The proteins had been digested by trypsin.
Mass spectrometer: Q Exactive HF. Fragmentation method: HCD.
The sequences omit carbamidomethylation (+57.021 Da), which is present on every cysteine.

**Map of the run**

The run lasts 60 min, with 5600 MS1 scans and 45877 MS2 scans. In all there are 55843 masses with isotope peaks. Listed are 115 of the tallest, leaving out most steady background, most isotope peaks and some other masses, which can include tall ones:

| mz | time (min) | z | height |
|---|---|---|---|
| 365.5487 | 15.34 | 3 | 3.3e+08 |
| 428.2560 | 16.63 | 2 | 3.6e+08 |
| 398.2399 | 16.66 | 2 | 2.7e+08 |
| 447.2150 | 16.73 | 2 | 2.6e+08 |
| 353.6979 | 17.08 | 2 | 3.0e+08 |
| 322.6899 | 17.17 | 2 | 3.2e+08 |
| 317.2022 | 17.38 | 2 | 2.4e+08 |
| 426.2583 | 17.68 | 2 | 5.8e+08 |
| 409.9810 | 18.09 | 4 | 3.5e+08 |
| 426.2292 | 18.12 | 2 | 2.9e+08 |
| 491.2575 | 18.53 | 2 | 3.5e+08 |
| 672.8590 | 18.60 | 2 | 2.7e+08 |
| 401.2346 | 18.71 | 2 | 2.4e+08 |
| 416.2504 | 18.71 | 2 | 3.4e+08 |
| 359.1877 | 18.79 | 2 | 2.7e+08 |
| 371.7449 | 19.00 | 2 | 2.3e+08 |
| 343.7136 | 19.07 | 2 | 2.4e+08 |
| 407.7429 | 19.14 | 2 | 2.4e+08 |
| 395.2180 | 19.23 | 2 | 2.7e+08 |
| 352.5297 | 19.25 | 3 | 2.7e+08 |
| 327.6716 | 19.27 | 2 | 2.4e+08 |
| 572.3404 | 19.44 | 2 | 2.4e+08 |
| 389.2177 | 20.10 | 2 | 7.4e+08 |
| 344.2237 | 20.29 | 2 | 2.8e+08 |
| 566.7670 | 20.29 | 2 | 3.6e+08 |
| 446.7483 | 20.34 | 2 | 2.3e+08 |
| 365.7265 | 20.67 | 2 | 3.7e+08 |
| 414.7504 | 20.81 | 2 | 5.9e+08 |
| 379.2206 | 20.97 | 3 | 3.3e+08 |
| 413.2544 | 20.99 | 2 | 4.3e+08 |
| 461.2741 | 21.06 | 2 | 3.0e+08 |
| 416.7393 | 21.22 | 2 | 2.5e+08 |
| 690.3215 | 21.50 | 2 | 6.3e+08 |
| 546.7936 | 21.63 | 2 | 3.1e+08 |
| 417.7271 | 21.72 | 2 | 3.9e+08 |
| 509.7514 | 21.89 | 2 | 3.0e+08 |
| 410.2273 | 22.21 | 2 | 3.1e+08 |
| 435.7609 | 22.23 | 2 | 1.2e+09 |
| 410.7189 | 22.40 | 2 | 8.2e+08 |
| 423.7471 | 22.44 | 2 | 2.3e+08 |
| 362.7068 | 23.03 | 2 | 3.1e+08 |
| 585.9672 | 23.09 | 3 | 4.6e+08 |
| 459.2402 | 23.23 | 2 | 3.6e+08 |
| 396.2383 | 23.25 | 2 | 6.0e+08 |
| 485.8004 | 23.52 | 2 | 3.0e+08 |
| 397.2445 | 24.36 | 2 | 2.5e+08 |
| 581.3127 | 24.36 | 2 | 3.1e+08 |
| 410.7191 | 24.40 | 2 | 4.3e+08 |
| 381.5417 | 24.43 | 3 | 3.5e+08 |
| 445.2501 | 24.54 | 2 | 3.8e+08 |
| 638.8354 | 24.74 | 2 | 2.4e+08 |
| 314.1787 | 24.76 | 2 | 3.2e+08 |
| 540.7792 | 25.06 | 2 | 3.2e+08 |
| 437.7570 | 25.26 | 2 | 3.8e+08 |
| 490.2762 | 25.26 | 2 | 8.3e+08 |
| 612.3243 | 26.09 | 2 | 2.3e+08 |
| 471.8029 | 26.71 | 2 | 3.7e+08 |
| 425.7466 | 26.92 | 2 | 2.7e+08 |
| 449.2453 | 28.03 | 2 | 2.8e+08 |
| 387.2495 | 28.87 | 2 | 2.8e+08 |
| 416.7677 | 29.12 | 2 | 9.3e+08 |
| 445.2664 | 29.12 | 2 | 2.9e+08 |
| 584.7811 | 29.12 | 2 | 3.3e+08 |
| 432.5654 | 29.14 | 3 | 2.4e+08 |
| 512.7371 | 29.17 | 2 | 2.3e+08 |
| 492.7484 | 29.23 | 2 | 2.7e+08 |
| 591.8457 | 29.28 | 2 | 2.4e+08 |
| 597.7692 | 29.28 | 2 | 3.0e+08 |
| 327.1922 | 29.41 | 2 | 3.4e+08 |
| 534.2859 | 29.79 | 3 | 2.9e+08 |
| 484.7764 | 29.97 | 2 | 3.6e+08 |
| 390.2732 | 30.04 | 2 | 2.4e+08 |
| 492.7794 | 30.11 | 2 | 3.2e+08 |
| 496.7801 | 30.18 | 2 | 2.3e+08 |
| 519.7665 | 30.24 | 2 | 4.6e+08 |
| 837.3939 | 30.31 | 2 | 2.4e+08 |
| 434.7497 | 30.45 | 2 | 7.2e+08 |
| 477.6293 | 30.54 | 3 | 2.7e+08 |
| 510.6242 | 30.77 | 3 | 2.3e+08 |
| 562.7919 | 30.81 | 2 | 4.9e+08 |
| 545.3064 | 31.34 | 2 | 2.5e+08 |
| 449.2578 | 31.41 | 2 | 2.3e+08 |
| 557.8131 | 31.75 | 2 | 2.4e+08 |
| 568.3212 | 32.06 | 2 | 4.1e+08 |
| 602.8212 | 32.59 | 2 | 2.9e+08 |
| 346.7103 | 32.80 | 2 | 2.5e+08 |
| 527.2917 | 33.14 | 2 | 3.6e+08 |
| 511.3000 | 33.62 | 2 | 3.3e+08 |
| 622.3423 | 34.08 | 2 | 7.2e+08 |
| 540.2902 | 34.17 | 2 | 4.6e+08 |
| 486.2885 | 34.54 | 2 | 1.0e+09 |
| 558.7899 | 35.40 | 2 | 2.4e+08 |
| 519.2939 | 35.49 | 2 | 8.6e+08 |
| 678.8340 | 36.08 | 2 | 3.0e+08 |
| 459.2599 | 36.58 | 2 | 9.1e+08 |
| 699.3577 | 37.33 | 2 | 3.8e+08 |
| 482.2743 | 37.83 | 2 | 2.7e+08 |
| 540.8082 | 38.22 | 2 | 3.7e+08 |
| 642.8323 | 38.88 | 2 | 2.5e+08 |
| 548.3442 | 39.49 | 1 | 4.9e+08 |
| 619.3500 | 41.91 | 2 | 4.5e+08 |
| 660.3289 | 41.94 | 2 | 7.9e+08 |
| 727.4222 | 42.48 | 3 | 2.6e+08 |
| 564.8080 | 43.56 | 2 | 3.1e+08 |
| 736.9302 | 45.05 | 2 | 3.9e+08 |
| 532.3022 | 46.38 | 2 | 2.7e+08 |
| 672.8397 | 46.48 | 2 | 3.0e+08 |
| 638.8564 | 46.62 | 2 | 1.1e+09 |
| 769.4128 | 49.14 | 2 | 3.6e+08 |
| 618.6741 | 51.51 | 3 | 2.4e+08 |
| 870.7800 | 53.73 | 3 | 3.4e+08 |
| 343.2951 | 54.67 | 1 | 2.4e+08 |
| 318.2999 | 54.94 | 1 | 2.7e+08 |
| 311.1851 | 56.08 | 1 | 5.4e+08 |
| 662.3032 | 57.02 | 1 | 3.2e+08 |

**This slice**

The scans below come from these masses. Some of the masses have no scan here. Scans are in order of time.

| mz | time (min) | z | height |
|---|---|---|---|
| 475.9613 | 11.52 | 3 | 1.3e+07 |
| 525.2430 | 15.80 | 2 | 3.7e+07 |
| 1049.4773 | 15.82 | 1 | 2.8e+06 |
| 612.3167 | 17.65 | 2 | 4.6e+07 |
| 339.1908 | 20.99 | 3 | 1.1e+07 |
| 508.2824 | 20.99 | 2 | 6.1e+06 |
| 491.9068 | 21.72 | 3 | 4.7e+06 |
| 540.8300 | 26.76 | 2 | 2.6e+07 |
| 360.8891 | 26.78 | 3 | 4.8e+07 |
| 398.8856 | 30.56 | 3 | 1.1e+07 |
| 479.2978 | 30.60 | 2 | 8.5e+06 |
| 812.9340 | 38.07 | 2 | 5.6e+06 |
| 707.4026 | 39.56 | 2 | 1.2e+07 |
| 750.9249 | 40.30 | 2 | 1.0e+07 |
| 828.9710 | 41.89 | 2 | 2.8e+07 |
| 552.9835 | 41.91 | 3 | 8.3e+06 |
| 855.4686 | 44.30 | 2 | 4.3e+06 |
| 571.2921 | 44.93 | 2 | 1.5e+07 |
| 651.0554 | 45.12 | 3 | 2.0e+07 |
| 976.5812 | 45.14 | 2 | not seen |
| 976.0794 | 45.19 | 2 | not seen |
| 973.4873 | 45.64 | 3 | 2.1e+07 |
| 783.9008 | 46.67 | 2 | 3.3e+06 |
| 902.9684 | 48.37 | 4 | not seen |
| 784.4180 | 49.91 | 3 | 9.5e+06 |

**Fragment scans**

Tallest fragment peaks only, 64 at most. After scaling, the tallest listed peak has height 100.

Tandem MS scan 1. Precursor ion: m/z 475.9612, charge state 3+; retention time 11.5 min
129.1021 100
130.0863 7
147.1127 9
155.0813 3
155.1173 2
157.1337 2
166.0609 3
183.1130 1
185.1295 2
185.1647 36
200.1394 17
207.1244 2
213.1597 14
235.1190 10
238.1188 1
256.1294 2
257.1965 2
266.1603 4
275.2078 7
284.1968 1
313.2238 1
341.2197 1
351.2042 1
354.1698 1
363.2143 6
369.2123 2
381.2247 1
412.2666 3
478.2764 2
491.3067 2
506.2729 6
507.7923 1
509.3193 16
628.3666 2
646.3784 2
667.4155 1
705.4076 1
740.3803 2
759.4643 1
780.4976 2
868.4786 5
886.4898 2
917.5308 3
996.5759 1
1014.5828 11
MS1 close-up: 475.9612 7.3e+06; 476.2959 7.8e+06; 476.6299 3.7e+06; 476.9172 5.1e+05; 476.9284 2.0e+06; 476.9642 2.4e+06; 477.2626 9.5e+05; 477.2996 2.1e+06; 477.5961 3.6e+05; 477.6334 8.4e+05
Fragment assignments:
y1 +K 147.1127
y2 +K 275.2078
y3 +H 412.2666
y4 +P 509.3193
y5 +H 646.3784
y6 +I 759.4643
y8 +GT 917.5308
y9 +P 1014.5828
y9(2+) 507.7923
b2 +VL 213.1597
b3 +A 284.1968
b7 667.4155
b8 +I 780.4976
y1-H2O 129.1021
y1-NH3 130.0863
y2-H2O 257.1965
y4-H2O 491.3067
y9-H2O 996.5759
a2 185.1647
PGT-H2O internal 238.1188
PGT internal 256.1294
LAK internal 313.2238
PHK internal 363.2143
PGTI internal 369.2123
PGTIH internal 506.2729
Ranked matches:
  VLAKPGTIHPHKK	0.99

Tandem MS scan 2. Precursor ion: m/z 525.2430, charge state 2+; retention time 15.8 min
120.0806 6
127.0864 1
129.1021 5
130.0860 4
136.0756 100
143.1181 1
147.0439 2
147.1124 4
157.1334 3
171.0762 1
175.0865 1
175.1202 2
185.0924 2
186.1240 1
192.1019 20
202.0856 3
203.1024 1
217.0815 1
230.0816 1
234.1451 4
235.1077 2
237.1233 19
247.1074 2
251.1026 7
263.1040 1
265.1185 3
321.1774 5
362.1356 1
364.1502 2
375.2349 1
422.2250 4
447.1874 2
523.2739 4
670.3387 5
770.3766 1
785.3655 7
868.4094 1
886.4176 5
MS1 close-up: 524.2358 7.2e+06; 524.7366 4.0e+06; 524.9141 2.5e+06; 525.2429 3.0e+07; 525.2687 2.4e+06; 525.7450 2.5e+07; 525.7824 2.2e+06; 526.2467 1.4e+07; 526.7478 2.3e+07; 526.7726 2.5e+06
Fragment assignments:
y1 +K 147.1124
y2 +S 234.1451
y3 +S 321.1774
y4 +T 422.2250
y5 +T 523.2739
y6 +F 670.3387
y7 +D 785.3655
y8 +T 886.4176
b2 +YT 265.1185
y1-H2O 129.1021
y1-NH3 130.0860
y4-NH3(2+) 203.1024
y8-H2O 868.4094
b2-H2O 247.1074
b3-H2O 362.1356
a2 237.1233
TD internal 217.0815
DF-CO internal 235.1077
DF internal 263.1040
TDF internal 364.1502
imm(F) 120.0806
imm(Y) 136.0756
Ranked matches:
  YTDFTTSSK	0.99

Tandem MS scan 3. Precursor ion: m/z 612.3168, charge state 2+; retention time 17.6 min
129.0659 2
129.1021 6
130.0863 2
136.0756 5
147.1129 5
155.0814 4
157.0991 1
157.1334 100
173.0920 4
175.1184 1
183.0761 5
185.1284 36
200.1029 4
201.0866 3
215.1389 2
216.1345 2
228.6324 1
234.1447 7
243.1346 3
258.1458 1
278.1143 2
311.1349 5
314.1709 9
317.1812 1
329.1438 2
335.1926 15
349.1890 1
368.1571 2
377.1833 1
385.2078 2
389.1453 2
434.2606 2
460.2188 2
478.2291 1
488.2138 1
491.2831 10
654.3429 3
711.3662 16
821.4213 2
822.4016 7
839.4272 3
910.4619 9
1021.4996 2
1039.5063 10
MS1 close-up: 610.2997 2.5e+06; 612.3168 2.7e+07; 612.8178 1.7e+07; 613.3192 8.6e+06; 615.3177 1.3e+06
Fragment assignments:
y1 +K 147.1129
y2 +S 234.1447
y3 +T 335.1926
y4 +V 434.2606
y5 +G 491.2831
y6 +Y 654.3429
y7 +G 711.3662
y8 +Q 839.4272
y9 +A 910.4619
y10 +E 1039.5063
b2 +AI 185.1284
b3 +E 314.1709
b4 +A 385.2078
y1-H2O 129.1021
y1-NH3 130.0863
y2-H2O 216.1345
y3-H2O 317.1812
y8-H2O 821.4213
y8-NH3 822.4016
y10-H2O 1021.4996
a2 157.1334
EA-CO internal 173.0920
EA-H2O internal 183.0761
AQ internal 200.1029
EA internal 201.0866
IE-CO internal 215.1389
IE internal 243.1346
GVT internal 258.1458
GYG internal 278.1143
EAQ-H2O internal 311.1349
EAQ internal 329.1438
GYGV internal 377.1833
imm(Y) 136.0756
Ranked matches:
  AIEAQGYGVTSK	0.99

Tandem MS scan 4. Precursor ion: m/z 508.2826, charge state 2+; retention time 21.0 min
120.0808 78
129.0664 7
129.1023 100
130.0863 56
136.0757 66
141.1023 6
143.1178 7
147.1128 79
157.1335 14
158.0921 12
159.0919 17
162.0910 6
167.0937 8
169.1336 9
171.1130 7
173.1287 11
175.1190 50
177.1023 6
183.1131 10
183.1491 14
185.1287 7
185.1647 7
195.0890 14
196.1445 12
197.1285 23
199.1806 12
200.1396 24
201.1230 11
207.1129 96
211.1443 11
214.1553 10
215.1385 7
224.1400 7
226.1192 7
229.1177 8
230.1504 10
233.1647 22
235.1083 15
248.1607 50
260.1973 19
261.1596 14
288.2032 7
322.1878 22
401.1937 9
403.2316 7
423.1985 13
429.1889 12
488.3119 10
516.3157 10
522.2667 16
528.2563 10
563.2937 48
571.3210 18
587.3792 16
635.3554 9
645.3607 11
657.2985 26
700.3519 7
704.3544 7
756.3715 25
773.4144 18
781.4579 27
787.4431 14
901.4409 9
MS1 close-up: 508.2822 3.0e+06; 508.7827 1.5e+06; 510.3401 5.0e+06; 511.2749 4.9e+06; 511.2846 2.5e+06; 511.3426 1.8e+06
Fragment assignments:
y1 +K 147.1128
y2 +L 260.1973
y4 +EV 488.3119
y5 +V 587.3792
y7 +GH 781.4579
b2 +SF 235.1083
b4 +GH 429.1889
b5 +V 528.2563
b6 +E 657.2985
b7 +V 756.3715
y1-H2O 129.1023
y1-NH3 130.0863
a2 207.1129
a4 401.1937
GHVE internal 423.1985
imm(F) 120.0808
Ranked matches:
  SFGHVEVLK	0.99

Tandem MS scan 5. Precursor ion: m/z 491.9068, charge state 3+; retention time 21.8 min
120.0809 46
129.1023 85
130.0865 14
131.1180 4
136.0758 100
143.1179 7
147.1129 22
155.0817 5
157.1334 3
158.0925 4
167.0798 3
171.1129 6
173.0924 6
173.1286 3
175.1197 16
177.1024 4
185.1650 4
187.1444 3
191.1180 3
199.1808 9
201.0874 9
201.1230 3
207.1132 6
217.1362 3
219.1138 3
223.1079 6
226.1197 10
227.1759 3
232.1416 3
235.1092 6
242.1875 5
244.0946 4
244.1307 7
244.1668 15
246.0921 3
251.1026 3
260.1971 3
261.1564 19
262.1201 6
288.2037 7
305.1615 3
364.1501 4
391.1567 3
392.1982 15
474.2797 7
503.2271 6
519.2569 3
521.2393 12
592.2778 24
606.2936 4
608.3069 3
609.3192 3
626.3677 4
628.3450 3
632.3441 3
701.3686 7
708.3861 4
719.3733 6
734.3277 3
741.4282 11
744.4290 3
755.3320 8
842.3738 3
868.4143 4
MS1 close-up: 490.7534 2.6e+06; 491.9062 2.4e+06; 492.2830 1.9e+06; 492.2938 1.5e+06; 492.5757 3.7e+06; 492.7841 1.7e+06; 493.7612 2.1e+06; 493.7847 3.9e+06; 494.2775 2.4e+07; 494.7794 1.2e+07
Fragment assignments:
y1 +K 147.1129
y2 +N 261.1564
y3 +M 392.1982
y4 +E 521.2393
y5 +A 592.2778
y6 +Y 755.3320
y7 +S 842.3738
b2 +IK 242.1875
b5 +FNE 632.3441
b6 +S 719.3733
y1-H2O 129.1023
y1-NH3 130.0865
y2-NH3 244.1307
y4-H2O 503.2271
b6-H2O 701.3686
AE-CO internal 173.0924
AE internal 201.0874
YA-CO internal 207.1132
SY-CO internal 223.1079
YA internal 235.1092
NE internal 244.0946
MN internal 246.0921
SY internal 251.1026
FN internal 262.1201
YAE internal 364.1501
KFNE internal 519.2569
imm(F) 120.0809
imm(Y) 136.0758
Ranked matches:
  IKFNESYAEMNK	0.99

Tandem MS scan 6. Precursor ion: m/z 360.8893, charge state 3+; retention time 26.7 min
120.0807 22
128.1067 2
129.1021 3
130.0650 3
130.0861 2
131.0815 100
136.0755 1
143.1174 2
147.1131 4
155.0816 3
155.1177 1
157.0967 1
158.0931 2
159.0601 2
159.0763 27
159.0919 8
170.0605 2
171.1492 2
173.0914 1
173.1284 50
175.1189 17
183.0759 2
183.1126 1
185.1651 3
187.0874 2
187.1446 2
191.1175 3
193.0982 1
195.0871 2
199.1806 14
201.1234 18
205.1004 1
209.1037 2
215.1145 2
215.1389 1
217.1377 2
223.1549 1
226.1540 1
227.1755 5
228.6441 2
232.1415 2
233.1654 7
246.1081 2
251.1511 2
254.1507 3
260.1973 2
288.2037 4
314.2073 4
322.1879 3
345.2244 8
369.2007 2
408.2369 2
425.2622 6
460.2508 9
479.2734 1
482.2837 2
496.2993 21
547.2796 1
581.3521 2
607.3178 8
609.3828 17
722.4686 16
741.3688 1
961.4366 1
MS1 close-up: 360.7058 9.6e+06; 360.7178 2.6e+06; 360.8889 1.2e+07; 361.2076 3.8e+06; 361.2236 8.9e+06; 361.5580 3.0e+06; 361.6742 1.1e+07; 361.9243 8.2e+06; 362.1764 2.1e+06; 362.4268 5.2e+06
Fragment assignments:
y1 +R 175.1189
y2 +L 288.2037
y3 +H 425.2622
y4 +A 496.2993
y5 +I 609.3828
y6 +L 722.4686
b2 +SA 159.0763
b3 +S 246.1081
y1-NH3 158.0931
y3-NH3 408.2369
y4-NH3 479.2734
a2 131.0815
SI-CO internal 173.1284
SI-H2O internal 183.1126
IL-CO internal 199.1806
SI internal 201.1234
AH internal 209.1037
HL-CO internal 223.1549
IL internal 227.1755
HL internal 251.1511
SIL internal 314.2073
IAH internal 322.1879
Ranked matches:
  SASILIAHLR	0.99

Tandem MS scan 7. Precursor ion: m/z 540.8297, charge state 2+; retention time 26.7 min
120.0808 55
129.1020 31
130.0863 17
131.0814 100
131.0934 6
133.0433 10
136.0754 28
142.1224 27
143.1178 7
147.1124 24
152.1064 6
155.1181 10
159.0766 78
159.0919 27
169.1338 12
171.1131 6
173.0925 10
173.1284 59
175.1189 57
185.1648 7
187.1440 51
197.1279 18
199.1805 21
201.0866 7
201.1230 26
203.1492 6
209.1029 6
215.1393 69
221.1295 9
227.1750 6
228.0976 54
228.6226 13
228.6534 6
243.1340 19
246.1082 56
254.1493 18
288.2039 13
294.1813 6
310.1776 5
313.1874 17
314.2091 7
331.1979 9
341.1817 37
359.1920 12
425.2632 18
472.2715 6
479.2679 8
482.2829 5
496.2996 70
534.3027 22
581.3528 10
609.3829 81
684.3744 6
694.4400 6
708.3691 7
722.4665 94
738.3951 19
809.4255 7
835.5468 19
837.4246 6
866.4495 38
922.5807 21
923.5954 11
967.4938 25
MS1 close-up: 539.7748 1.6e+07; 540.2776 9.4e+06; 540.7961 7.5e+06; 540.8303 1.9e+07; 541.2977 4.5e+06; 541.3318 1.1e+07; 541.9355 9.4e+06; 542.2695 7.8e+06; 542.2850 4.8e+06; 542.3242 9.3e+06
Same neutral mass as scan 6, in a different charge state and at about the same time. Recurring here: scan 6's b2, b3, y1, y2, y3, y4, y5 and y6.
Fragment assignments:
y1 +R 175.1189
y2 +L 288.2039
y3 +H 425.2632
y4 +A 496.2996
y5 +I 609.3829
y6 +L 722.4665
y7 +I 835.5468
y8 +S 922.5807
b2 +SA 159.0766
b3 +S 246.1082
b4 +I 359.1920
b5 +L 472.2715
y4-NH3 479.2679
b3-H2O 228.0976
b4-H2O 341.1817
a2 131.0814
a4 331.1979
SI-CO internal 173.1284
IL-CO internal 199.1805
SI internal 201.1230
AH internal 209.1029
IL internal 227.1750
SIL internal 314.2091
Ranked matches:
  SASILIAHLR	0.99

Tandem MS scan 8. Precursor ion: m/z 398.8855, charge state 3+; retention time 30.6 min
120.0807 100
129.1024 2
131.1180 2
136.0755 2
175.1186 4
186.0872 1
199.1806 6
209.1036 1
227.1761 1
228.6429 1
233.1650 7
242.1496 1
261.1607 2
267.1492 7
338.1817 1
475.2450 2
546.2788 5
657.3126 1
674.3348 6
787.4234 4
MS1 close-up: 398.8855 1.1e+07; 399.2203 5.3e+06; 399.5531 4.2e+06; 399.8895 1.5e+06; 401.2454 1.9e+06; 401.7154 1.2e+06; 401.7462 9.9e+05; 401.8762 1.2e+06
Fragment assignments:
y1 +R 175.1186
y2 +Y 338.1817
y3 +H 475.2450
y4 +A 546.2788
y5 +Q 674.3348
y6 +L 787.4234
y5-NH3 657.3126
a2 267.1492
IL-CO internal 199.1806
AH internal 209.1036
IL internal 227.1761
FI-CO internal 233.1650
LQ internal 242.1496
FI internal 261.1607
imm(F) 120.0807
imm(Y) 136.0755
Ranked matches:
  FFILQAHYR	0.99

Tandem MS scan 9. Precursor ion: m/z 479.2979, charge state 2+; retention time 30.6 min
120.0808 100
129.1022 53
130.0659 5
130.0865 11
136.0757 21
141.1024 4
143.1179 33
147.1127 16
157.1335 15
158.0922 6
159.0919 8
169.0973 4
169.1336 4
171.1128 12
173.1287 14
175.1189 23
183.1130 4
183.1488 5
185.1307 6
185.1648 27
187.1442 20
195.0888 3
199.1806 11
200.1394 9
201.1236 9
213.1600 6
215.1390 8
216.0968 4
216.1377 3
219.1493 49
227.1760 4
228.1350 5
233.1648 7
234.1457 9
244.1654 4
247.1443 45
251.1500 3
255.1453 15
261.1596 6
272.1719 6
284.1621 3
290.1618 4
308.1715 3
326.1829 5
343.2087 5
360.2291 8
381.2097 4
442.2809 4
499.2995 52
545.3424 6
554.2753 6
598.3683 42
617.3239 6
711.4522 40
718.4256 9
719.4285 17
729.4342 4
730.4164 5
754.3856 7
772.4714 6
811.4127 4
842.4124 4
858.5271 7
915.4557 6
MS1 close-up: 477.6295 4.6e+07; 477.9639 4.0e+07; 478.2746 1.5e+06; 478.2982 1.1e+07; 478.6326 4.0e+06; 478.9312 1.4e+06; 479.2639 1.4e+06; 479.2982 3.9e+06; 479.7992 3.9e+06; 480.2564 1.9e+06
Fragment assignments:
y1 +R 175.1189
y2 +P 272.1719
y3 +A 343.2087
y4 +V 442.2809
y5 +G 499.2995
y6 +V 598.3683
y7 +L 711.4522
y8 +F 858.5271
b2 +VF 247.1443
b3 +L 360.2291
y1-NH3 158.0922
y2-NH3 255.1453
y3-NH3 326.1829
a2 219.1493
AP-CO internal 141.1024
VA-CO internal 143.1179
AP internal 169.0973
VA internal 171.1128
LV-CO internal 185.1648
LV internal 213.1600
GVA internal 228.1350
FL-CO internal 233.1648
FL internal 261.1596
imm(F) 120.0808
Ranked matches:
  VFLVGVAPR	0.99

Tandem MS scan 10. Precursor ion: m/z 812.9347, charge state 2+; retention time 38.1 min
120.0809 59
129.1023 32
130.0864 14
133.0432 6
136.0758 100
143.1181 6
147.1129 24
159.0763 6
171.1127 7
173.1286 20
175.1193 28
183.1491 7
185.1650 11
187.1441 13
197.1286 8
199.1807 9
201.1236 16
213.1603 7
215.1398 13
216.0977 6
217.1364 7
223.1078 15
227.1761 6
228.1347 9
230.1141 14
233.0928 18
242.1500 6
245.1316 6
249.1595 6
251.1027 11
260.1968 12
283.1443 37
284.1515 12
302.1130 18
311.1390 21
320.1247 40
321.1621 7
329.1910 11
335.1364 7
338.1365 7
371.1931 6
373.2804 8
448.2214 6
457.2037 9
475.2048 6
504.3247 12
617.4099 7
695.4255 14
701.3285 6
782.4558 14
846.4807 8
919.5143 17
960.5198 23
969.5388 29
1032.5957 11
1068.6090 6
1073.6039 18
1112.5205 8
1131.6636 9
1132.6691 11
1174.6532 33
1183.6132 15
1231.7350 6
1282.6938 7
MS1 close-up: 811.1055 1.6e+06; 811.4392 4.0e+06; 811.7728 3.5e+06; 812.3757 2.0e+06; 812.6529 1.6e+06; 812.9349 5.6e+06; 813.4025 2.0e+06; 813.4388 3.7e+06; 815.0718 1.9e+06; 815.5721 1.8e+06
Fragment assignments:
y1 +K 147.1129
y2 +I 260.1968
y3 +L 373.2804
y4 +M 504.3247
y5 +I 617.4099
y7 +ND 846.4807
y8 +N 960.5198
y9 +L 1073.6039
y10 +T 1174.6532
b2 +YS 251.1027
b3 +S 338.1365
y1-H2O 129.1023
y1-NH3 130.0864
b2-H2O 233.0928
b3-H2O 320.1247
a2 223.1078
LNND internal 457.2037
imm(Y) 136.0758
Ranked matches:
  YSSITLNNDIMLIK	0.99

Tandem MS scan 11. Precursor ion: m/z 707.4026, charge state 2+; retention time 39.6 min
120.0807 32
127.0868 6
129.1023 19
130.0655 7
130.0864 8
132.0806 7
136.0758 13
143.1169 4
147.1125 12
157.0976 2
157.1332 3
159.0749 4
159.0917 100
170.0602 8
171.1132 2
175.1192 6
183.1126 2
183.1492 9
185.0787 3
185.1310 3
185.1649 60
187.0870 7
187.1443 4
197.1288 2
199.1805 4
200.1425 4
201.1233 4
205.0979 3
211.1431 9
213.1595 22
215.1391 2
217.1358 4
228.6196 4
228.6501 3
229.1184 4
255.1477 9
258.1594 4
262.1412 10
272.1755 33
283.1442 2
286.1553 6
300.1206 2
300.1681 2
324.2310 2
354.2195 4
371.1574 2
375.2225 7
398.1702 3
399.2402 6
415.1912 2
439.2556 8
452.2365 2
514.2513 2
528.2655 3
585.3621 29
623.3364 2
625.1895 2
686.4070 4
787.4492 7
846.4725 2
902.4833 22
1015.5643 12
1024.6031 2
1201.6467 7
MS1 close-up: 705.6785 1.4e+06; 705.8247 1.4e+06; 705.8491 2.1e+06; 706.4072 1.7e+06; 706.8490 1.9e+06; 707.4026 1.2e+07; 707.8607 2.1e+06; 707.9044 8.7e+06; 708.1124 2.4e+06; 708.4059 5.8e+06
Fragment assignments:
y1 +K 147.1125
y2 +D 262.1412
y3 +I 375.2225
y5 +PL 585.3621
y6 +T 686.4070
y7 +T 787.4492
y8 +D 902.4833
y9 +I 1015.5643
y10 +W 1201.6467
b2 +IV 213.1595
b3 +W 399.2402
y1-H2O 129.1023
y1-NH3 130.0864
a2 185.1649
PL-CO internal 183.1492
ID-CO internal 201.1233
PL internal 211.1431
ID internal 229.1184
VW-CO internal 258.1594
WI-CO internal 272.1755
VW internal 286.1553
WI internal 300.1681
PLID internal 439.2556
imm(W) 159.0917
Ranked matches:
  IVWIDTTPLIDK	0.99

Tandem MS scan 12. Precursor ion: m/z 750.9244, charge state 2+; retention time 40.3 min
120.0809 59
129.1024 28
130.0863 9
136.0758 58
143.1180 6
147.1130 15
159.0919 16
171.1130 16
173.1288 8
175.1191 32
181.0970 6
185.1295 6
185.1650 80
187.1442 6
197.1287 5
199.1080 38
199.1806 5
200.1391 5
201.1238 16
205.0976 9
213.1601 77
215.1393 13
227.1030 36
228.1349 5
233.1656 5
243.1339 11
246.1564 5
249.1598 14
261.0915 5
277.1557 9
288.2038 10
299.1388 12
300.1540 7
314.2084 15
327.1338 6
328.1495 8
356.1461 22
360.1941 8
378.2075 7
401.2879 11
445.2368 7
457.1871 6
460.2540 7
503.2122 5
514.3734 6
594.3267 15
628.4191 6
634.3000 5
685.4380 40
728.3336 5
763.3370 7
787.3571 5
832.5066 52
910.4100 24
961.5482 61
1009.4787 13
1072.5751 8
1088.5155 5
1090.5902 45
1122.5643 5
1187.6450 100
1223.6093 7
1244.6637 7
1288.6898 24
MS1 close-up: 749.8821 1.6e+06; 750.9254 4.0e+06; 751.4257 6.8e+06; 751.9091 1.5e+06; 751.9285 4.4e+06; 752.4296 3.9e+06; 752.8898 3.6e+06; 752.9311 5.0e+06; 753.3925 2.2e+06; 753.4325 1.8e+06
Fragment assignments:
y1 +R 175.1191
y2 +I 288.2038
y3 +I 401.2879
y4 +I 514.3734
y5 +N 628.4191
y6 +G 685.4380
y7 +F 832.5066
y8 +E 961.5482
y9 +E 1090.5902
y10 +P 1187.6450
y10(2+) 594.3267
y11 +T 1288.6898
b2 +LV 213.1601
b3 +T 314.2084
y9-H2O 1072.5751
a2 185.1650
TP-CO internal 171.1130
VT-CO internal 173.1288
TP-H2O internal 181.0970
TP internal 199.1080
NI-CO internal 200.1391
VT internal 201.1238
FG internal 205.0976
PE internal 227.1030
NI internal 228.1349
TPE internal 328.1495
PEE internal 356.1461
PEEF internal 503.2122
imm(F) 120.0809
Ranked matches:
  LVTPEEFGNIIIR	0.99

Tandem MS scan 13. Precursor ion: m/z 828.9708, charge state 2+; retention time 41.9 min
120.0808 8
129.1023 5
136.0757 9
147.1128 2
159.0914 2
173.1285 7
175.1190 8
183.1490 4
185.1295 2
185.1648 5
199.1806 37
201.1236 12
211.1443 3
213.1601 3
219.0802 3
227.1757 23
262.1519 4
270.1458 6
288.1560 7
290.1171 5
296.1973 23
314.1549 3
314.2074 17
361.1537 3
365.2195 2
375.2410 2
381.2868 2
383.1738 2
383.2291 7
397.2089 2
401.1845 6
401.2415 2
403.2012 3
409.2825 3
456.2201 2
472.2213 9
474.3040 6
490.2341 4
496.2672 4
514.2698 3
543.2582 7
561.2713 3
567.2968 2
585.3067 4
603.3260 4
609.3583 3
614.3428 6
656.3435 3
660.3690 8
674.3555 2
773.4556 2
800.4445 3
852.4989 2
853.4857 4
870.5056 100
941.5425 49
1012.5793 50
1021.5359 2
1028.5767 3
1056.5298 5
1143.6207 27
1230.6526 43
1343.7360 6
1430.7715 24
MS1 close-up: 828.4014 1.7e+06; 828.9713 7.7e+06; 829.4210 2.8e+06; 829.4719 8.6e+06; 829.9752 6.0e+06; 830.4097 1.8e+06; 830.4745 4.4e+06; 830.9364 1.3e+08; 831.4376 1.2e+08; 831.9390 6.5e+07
Fragment assignments:
y1 +R 175.1190
y2 +S 262.1519
y4 +VI 474.3040
y6 +GE 660.3690
y7 +I 773.4556
y8 +P 870.5056
y9 +A 941.5425
y10 +A 1012.5793
y11 +M 1143.6207
y12 +S 1230.6526
y13 +L 1343.7360
y14 +S 1430.7715
b2 +II 227.1757
b3 +S 314.2074
y8-H2O 852.4989
y8-NH3 853.4857
b3-H2O 296.1973
b4-H2O 409.2825
a2 199.1806
IS-CO internal 173.1285
PI-CO internal 183.1490
VI-CO internal 185.1648
IS internal 201.1236
PI internal 211.1443
VI internal 213.1601
SM internal 219.0802
SLS-H2O internal 270.1458
SLS internal 288.1560
SMA internal 290.1171
SMAA internal 361.1537
PIGE internal 397.2089
ISLS internal 401.2415
LSMA internal 403.2012
PIGEVI internal 609.3583
Ranked matches:
  IISLSMAAPIGEVISR	0.99

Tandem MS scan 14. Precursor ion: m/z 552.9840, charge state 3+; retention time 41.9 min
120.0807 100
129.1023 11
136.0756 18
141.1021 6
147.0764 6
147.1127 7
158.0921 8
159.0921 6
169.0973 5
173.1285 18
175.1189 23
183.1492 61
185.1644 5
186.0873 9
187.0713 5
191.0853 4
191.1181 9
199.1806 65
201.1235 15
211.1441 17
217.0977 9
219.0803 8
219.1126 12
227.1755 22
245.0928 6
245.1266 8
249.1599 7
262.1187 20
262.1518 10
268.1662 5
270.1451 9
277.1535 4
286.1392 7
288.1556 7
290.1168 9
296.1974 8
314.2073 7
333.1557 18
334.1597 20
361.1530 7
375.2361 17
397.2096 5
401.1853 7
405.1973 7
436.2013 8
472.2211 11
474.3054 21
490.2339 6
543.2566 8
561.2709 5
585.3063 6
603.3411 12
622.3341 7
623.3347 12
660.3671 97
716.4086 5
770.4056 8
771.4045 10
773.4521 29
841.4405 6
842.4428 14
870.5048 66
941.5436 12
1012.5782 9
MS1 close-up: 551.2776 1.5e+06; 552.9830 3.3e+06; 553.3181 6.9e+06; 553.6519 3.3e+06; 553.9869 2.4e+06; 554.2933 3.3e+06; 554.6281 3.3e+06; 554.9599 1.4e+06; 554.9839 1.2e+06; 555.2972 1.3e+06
The same neutral mass as scan 13, in a different charge state and at about the same time. Shared peaks include that scan's y1, y2, y4, y6, y7, y8, y9 and y10.
Fragment assignments:
y1 +R 175.1189
y2 +S 262.1518
y3 +I 375.2361
y4 +V 474.3054
y5 +E 603.3411
y6 +G 660.3671
y7 +I 773.4521
y8 +P 870.5048
y9 +A 941.5436
y10 +A 1012.5782
b2 +II 227.1755
b3 +S 314.2073
b7 716.4086
y1-NH3 158.0921
y2-NH3 245.1266
b3-H2O 296.1974
a2 199.1806
AP-CO internal 141.1021
AP internal 169.0973
IS-CO internal 173.1285
PI-CO internal 183.1492
GE internal 187.0713
SM-CO internal 191.0853
IS internal 201.1235
PI internal 211.1441
SM internal 219.0803
PIG internal 268.1662
SLS-H2O internal 270.1451
GEV internal 286.1392
SLS internal 288.1556
SMA internal 290.1168
SMAA internal 361.1530
PIGE internal 397.2096
Ranked matches:
  IISLSMAAPIGEVISR	0.99

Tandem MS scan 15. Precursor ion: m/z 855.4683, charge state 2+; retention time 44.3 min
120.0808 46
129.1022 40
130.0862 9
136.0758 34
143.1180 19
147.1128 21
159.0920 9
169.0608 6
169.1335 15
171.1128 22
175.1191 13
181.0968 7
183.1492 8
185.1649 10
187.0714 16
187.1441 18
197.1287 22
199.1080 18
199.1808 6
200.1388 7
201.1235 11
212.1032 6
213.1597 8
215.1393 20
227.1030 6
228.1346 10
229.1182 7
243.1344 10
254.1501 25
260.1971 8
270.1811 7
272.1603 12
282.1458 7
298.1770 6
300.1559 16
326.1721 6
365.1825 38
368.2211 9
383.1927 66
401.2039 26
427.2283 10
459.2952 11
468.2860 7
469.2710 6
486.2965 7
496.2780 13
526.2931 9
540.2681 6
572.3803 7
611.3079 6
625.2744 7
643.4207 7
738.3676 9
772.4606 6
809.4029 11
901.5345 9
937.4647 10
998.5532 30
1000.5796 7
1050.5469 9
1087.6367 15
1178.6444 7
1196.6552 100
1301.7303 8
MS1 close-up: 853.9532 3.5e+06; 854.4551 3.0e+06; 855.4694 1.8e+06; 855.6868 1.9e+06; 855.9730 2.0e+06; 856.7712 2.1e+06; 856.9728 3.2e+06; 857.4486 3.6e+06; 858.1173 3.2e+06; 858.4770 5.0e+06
Fragment assignments:
y1 +K 147.1128
y2 +L 260.1971
y4 +AQ 459.2952
y5 +L 572.3803
y6 +A 643.4207
y7 +E 772.4606
y9 +PE 998.5532
y11 +PT 1196.6552
b2 +EG 187.0714
b3 +I 300.1559
b4 +T 401.2039
y1-H2O 129.1022
y1-NH3 130.0862
y11-H2O 1178.6444
b2-H2O 169.0608
b3-H2O 282.1458
b4-H2O 383.1927
b5-H2O 496.2780
a3 272.1603
PEEAL internal 540.2681
PEEALA internal 611.3079
Ranked matches:
  EGITIPTPEEALAQLK	0.99

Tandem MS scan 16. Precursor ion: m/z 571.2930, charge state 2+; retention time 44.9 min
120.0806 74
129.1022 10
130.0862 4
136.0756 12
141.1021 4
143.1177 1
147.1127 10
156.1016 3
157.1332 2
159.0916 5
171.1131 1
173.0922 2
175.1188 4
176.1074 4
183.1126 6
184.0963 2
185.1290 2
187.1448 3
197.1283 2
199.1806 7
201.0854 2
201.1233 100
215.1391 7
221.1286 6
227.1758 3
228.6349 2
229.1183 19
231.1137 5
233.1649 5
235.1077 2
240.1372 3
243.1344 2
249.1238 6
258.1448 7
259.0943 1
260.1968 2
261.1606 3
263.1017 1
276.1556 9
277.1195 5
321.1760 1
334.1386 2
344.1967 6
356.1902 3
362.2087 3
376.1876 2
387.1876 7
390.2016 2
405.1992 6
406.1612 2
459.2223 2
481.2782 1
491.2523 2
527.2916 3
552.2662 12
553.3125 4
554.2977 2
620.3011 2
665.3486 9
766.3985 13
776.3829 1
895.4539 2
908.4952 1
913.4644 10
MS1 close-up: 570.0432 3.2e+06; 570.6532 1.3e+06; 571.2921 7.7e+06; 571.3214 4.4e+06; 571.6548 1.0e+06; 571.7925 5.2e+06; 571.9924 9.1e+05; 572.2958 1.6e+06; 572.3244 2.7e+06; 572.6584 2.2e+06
Fragment assignments:
y1 +K 147.1127
y2 +E 276.1556
y3 +E 405.1992
y4 +F 552.2662
y5 +L 665.3486
y6 +T 766.3985
y7 +F 913.4644
b2 +DL 229.1183
b3 +F 376.1876
y1-H2O 129.1022
y1-NH3 130.0862
y2-H2O 258.1448
y3-H2O 387.1876
y7-H2O 895.4539
b4-H2O 459.2223
a2 201.1233
TL-CO internal 187.1448
TL-H2O internal 197.1283
TL internal 215.1391
FT-CO internal 221.1286
FT-H2O internal 231.1137
LF-CO internal 233.1649
FT internal 249.1238
EE internal 259.0943
LF internal 261.1606
FE internal 277.1195
LFT-H2O internal 344.1967
LFT internal 362.2087
LFE internal 390.2016
FEE internal 406.1612
TLFE internal 491.2523
imm(F) 120.0806
Ranked matches:
  DLFTLFEEK	0.70
  DIFTLFEEK	0.30
Leucine and isoleucine cannot be told apart here.

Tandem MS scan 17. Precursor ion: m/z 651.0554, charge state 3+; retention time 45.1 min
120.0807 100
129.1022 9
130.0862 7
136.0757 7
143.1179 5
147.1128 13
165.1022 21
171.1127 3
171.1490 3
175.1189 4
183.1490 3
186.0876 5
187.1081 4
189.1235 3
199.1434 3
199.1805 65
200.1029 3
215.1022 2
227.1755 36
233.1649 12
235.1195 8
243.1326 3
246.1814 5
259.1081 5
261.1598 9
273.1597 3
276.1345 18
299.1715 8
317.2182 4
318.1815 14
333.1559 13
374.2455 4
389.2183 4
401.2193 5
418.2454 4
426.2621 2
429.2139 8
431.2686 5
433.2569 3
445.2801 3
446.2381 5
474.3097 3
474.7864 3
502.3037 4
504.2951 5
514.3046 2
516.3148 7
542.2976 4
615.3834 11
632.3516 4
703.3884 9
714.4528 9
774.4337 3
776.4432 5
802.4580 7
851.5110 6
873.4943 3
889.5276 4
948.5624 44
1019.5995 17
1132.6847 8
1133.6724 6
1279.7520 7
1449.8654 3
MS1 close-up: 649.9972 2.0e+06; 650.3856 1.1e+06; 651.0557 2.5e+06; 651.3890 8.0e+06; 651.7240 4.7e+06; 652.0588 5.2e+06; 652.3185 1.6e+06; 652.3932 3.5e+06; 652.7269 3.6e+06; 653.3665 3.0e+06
Fragment assignments:
y1 +K 147.1128
y2 +V 246.1814
y3 +A 317.2182
y4 +Q 445.2801
y5 +A 516.3148
y6 +V 615.3834
y7 +V 714.4528
y8 +H 851.5110
y8(2+) 426.2621
y9 +P 948.5624
y9(2+) 474.7864
y10 +A 1019.5995
y11 +L 1132.6847
y12 +F 1279.7520
y14 +GL 1449.8654
b2 +LL 227.1755
b3 +F 374.2455
b4 +Q 502.3037
y1-H2O 129.1022
y1-NH3 130.0862
b5-NH3 542.2976
b7-NH3 802.4580
a2 199.1805
a4 474.3097
GL-CO internal 143.1179
GL internal 171.1127
VV-CO internal 171.1490
QG internal 186.0876
VV internal 199.1434
AQ internal 200.1029
LF-CO internal 233.1649
PH internal 235.1195
LF internal 261.1598
FQ internal 276.1345
QGL internal 299.1715
GLF internal 318.1815
FQG internal 333.1559
LFQ internal 389.2183
GLFL internal 431.2686
PHVV internal 433.2569
LFQG internal 446.2381
PHVVA internal 504.2951
PHVVAQ internal 632.3516
imm(F) 120.0807
Ranked matches:
  LLFQGLFLAPHVVAQAVK	0.99

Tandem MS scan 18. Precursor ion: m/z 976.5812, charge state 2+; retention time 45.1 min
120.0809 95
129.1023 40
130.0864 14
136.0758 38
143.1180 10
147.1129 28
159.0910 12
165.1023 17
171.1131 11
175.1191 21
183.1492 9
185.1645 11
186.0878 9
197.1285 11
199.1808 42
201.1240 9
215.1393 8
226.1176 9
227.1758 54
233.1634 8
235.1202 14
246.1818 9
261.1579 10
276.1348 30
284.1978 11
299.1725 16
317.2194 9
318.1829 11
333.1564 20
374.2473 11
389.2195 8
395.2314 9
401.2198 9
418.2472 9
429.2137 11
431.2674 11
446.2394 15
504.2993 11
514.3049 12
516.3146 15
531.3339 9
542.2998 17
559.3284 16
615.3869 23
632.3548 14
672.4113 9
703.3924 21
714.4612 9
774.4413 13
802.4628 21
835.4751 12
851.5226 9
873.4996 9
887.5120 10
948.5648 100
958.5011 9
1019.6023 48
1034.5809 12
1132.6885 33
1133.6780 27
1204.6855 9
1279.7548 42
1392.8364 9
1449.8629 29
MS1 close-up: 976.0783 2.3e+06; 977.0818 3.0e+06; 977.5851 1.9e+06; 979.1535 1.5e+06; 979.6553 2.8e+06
Fragment assignments:
y1 +K 147.1129
y2 +V 246.1818
y3 +A 317.2194
y5 +AQ 516.3146
y6 +V 615.3869
y7 +V 714.4612
y9 +PH 948.5648
y10 +A 1019.6023
y11 +L 1132.6885
y12 +F 1279.7548
y13 +L 1392.8364
y14 +G 1449.8629
b2 +LL 227.1758
b3 +F 374.2473
b5 +QG 559.3284
b6 +L 672.4113
y1-H2O 129.1023
y1-NH3 130.0864
b5-NH3 542.2998
a2 199.1808
a5 531.3339
GL-CO internal 143.1180
GL internal 171.1131
QG internal 186.0878
PH internal 235.1202
FQ internal 276.1348
QGL internal 299.1725
GLF internal 318.1829
FQG internal 333.1564
LFQ internal 389.2195
GLFL internal 431.2674
LFQG internal 446.2394
PHVVAQ internal 632.3548
imm(F) 120.0809
Ranked matches:
  LLFQGLFLAPHVVAQAVK selected as M+1	0.99

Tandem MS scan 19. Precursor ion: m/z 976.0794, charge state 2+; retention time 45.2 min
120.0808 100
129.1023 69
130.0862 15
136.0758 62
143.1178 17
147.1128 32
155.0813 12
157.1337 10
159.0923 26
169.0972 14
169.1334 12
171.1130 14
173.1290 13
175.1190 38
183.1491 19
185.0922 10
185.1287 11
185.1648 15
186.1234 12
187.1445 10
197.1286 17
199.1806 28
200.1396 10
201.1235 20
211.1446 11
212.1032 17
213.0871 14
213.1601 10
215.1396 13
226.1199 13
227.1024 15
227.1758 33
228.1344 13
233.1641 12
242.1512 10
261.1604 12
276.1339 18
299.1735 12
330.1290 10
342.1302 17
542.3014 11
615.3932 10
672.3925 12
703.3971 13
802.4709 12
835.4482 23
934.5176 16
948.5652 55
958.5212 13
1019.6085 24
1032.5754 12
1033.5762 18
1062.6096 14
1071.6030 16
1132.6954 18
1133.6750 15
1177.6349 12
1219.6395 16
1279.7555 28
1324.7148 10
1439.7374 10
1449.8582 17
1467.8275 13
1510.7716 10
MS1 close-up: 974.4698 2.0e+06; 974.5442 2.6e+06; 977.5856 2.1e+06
The same neutral mass as scan 17, at another charge and at about the same time. Recurring here: scan 17's b2, y1, y6, y9, y10, y11, y12 and y14.
Fragment assignments:
y1 +K 147.1128
y6 615.3932
y9 +PHV 948.5652
y10 +A 1019.6085
y11 +L 1132.6954
y12 +F 1279.7555
y14 +GL 1449.8582
b2 +LL 227.1758
y1-H2O 129.1023
y1-NH3 130.0862
b5-NH3 542.3014
a2 199.1806
QGL internal 299.1735
imm(F) 120.0808
Ranked matches:
  LLFQGLFLAPHVVAQAVK	0.90

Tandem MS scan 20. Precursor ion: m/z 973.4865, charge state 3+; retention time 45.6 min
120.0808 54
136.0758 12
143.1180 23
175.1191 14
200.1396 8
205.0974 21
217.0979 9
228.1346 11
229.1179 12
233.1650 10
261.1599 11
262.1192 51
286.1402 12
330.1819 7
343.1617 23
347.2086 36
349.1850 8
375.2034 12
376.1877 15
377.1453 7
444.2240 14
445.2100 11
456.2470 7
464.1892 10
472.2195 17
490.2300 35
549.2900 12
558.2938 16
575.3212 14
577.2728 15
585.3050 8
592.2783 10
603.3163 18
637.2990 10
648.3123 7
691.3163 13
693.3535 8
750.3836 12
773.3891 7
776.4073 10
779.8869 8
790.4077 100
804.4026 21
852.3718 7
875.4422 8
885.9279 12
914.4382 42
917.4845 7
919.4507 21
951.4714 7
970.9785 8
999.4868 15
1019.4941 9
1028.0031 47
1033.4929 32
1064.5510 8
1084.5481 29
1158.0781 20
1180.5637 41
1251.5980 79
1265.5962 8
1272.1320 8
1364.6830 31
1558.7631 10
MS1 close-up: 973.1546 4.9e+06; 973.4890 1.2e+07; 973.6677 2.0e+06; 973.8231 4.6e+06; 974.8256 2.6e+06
Fragment assignments:
y1 +R 175.1191
y3 +SS 349.1850
y7 693.3535
y8 +P 790.4077
y9 +E 919.4507
y10 +N 1033.4929
y11 +F 1180.5637
y12 +A 1251.5980
y13 +I 1364.6830
y15 +GH 1558.7631
y15(2+) 779.8869
y17(2+) +PD 885.9279
y18(2+) +G 914.4382
y19(2+) +I 970.9785
y20(2+) +G 999.4868
y21(2+) +G 1028.0031
y22(2+) +L 1084.5481
y23(2+) +F 1158.0781
y25(2+) +DL 1272.1320
b2 +FG 205.0974
b3 +G 262.1192
b4 +I 375.2034
b5 +D 490.2300
b6 +L 603.3163
b7 +F 750.3836
y21-NH3(2+) 1019.4941
b5-H2O 472.2195
b6-H2O 585.3050
a4 347.2086
a6 575.3212
GGI internal 228.1346
ID internal 229.1179
LF-CO internal 233.1650
LF internal 261.1599
GID internal 286.1402
GGID internal 343.1617
DLF internal 376.1877
imm(F) 120.0808
Ranked matches:
  FGGIDLFLGGIGPDGHIAFNEPGSSLSSR selected as M+1	0.99

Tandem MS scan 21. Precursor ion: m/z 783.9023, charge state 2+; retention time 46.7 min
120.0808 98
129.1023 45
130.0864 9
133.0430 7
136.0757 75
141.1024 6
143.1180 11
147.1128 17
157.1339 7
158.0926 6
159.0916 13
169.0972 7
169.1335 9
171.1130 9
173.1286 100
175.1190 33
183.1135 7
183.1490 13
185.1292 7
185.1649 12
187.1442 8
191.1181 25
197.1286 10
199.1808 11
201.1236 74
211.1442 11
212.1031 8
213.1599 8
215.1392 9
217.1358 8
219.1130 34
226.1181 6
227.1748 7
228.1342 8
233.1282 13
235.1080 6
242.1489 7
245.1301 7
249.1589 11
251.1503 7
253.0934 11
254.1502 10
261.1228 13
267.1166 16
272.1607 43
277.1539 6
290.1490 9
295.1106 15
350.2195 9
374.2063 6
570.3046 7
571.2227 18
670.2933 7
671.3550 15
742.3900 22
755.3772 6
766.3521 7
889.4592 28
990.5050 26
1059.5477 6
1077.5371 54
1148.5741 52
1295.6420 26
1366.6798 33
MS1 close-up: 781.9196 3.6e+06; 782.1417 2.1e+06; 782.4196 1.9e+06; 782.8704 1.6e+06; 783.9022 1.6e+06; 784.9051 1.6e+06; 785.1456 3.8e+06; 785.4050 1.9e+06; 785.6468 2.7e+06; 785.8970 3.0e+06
Fragment assignments:
y1 +R 175.1190
y4 +FFT 570.3046
y5 +T 671.3550
y6 +A 742.3900
y7 +F 889.4592
y8 +T 990.5050
y9 +S 1077.5371
y10 +A 1148.5741
y11 +F 1295.6420
y12 +A 1366.6798
b2 +TV 201.1236
b3 +A 272.1607
y1-NH3 158.0926
b2-H2O 183.1135
b3-H2O 254.1502
a2 173.1286
VA-CO internal 143.1180
VA internal 171.1130
AF-CO internal 191.1181
AF internal 219.1130
AFA internal 290.1490
imm(F) 120.0808
Ranked matches:
  TVAFASTFATFFTR	0.99

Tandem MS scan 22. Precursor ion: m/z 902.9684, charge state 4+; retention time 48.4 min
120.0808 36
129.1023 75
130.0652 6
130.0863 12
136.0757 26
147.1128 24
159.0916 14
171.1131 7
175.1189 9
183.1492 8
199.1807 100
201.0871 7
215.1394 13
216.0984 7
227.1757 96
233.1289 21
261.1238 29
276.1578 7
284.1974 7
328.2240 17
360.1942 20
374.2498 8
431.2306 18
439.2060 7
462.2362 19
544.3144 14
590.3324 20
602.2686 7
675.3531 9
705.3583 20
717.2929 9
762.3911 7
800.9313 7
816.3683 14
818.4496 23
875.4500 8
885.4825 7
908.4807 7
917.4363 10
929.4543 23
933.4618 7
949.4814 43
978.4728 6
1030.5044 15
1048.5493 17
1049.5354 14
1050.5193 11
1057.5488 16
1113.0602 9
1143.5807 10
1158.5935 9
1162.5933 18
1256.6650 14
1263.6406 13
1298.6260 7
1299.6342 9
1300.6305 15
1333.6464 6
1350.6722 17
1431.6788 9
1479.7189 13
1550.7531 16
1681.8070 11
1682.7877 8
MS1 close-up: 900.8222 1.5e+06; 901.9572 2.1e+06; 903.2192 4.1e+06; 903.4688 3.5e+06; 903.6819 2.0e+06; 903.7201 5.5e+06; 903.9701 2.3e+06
Fragment assignments:
y1 +K 147.1128
y2 +E 276.1578
y3 +W 462.2362
y4 +K 590.3324
y5 +D 705.3583
y6 +L 818.4496
y7 +M 949.4814
y8 +V 1048.5493
y9 +N 1162.5933
y10 +T 1263.6406
y11 +S 1350.6722
y12 +E 1479.7189
y13 +A 1550.7531
y14 +M 1681.8070
y16(2+) +AL 933.4618
y19(2+) +PYV 1113.0602
b2 +LL 227.1757
b3 +T 328.2240
b10 1143.5807
b11 +L 1256.6650
y1-H2O 129.1023
y1-NH3 130.0863
y11-NH3 1333.6464
a2 199.1807
VA internal 171.1131
AE internal 201.0871
LT internal 215.1394
TN internal 216.0984
PY-CO internal 233.1289
PY internal 261.1238
VAL internal 284.1974
PYV internal 360.1942
PYVA internal 431.2306
PGFH internal 439.2060
PYVAL internal 544.3144
PGFHY internal 602.2686
PYVALM internal 675.3531
imm(F) 120.0808
imm(Y) 136.0757
imm(W) 159.0916
Ranked matches:
  LLTPGFHYDVLKPYVALMAESTNVMLDKWEK	0.99

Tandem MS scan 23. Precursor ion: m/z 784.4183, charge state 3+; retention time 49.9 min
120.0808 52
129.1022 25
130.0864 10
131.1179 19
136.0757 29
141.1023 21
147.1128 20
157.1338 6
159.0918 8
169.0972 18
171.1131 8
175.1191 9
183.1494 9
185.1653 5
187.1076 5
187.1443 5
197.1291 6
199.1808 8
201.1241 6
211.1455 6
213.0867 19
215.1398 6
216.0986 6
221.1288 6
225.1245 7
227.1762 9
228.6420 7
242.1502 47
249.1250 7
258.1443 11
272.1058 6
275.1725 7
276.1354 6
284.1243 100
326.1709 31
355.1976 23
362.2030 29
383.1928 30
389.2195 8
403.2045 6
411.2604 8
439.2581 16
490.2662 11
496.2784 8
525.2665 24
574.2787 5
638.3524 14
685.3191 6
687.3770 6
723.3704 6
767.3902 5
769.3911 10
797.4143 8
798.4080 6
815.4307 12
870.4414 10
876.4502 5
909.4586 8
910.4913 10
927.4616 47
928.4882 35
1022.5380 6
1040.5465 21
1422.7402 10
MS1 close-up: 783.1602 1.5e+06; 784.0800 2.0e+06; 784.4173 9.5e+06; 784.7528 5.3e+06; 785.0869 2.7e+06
Fragment assignments:
y1 +K 147.1128
y2 +Q 275.1725
y3 +S 362.2030
y4 +Y 525.2665
y5 +I 638.3524
y6 +M 769.3911
y7 +T 870.4414
y8 +G 927.4616
y9 +I 1040.5465
y13 1422.7402
b2 +IQ 242.1502
b3 +F 389.2195
b4 +T 490.2662
b7 +PDL 815.4307
y1-H2O 129.1022
y1-NH3 130.0864
y2-NH3 258.1443
y8-H2O 909.4586
y9-H2O 1022.5380
b2-NH3 225.1245
b6-NH3 685.3191
b7-H2O 797.4143
b7-NH3 798.4080
PA-CO internal 141.1023
PA internal 169.0972
IG internal 171.1131
LP-CO internal 183.1494
LL-CO internal 199.1808
LP internal 211.1455
PD internal 213.0867
SQ internal 216.0986
FT-CO internal 221.1288
LL internal 227.1762
FT internal 249.1250
QF internal 276.1354
PAD internal 284.1243
PDL internal 326.1709
PADV internal 383.1928
IGTM internal 403.2045
PDLL internal 439.2581
PADVI internal 496.2784
imm(F) 120.0808
imm(Y) 136.0757
Ranked matches:
  IQFTPDLLPADVIGTMIYSQK selected as M+1	0.99

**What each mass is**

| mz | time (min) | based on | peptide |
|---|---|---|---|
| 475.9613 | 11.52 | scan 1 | VLAKPGTIHPHKK |
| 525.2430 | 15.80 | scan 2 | YTDFTTSSK |
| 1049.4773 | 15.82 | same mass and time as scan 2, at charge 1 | YTDFTTSSK |
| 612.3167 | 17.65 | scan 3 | AIEAQGYGVTSK |
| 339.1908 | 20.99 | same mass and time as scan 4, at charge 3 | SFGHVEVLK |
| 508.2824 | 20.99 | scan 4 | SFGHVEVLK |
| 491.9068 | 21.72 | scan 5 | IKFNESYAEMNK |
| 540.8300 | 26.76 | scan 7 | SASILIAHLR |
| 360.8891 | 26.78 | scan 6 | SASILIAHLR |
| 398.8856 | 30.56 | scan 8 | FFILQAHYR |
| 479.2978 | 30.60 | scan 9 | VFLVGVAPR |
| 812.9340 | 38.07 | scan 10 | YSSITLNNDIMLIK |
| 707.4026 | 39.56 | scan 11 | IVWIDTTPLIDK |
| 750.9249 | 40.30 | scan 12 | LVTPEEFGNIIIR |
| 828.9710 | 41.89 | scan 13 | IISLSMAAPIGEVISR |
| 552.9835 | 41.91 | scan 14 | IISLSMAAPIGEVISR |
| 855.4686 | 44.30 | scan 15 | EGITIPTPEEALAQLK |
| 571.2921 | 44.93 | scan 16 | DLFTLFEEK (I or L uncertain) |
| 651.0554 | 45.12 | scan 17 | LLFQGLFLAPHVVAQAVK |
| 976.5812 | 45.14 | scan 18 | LLFQGLFLAPHVVAQAVK selected as M+1 |
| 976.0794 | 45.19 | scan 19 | LLFQGLFLAPHVVAQAVK |
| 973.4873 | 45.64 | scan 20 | FGGIDLFLGGIGPDGHIAFNEPGSSLSSR selected as M+1 |
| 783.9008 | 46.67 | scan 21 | TVAFASTFATFFTR |
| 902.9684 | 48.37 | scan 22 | LLTPGFHYDVLKPYVALMAESTNVMLDKWEK |
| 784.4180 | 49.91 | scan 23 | IQFTPDLLPADVIGTMIYSQK selected as M+1 |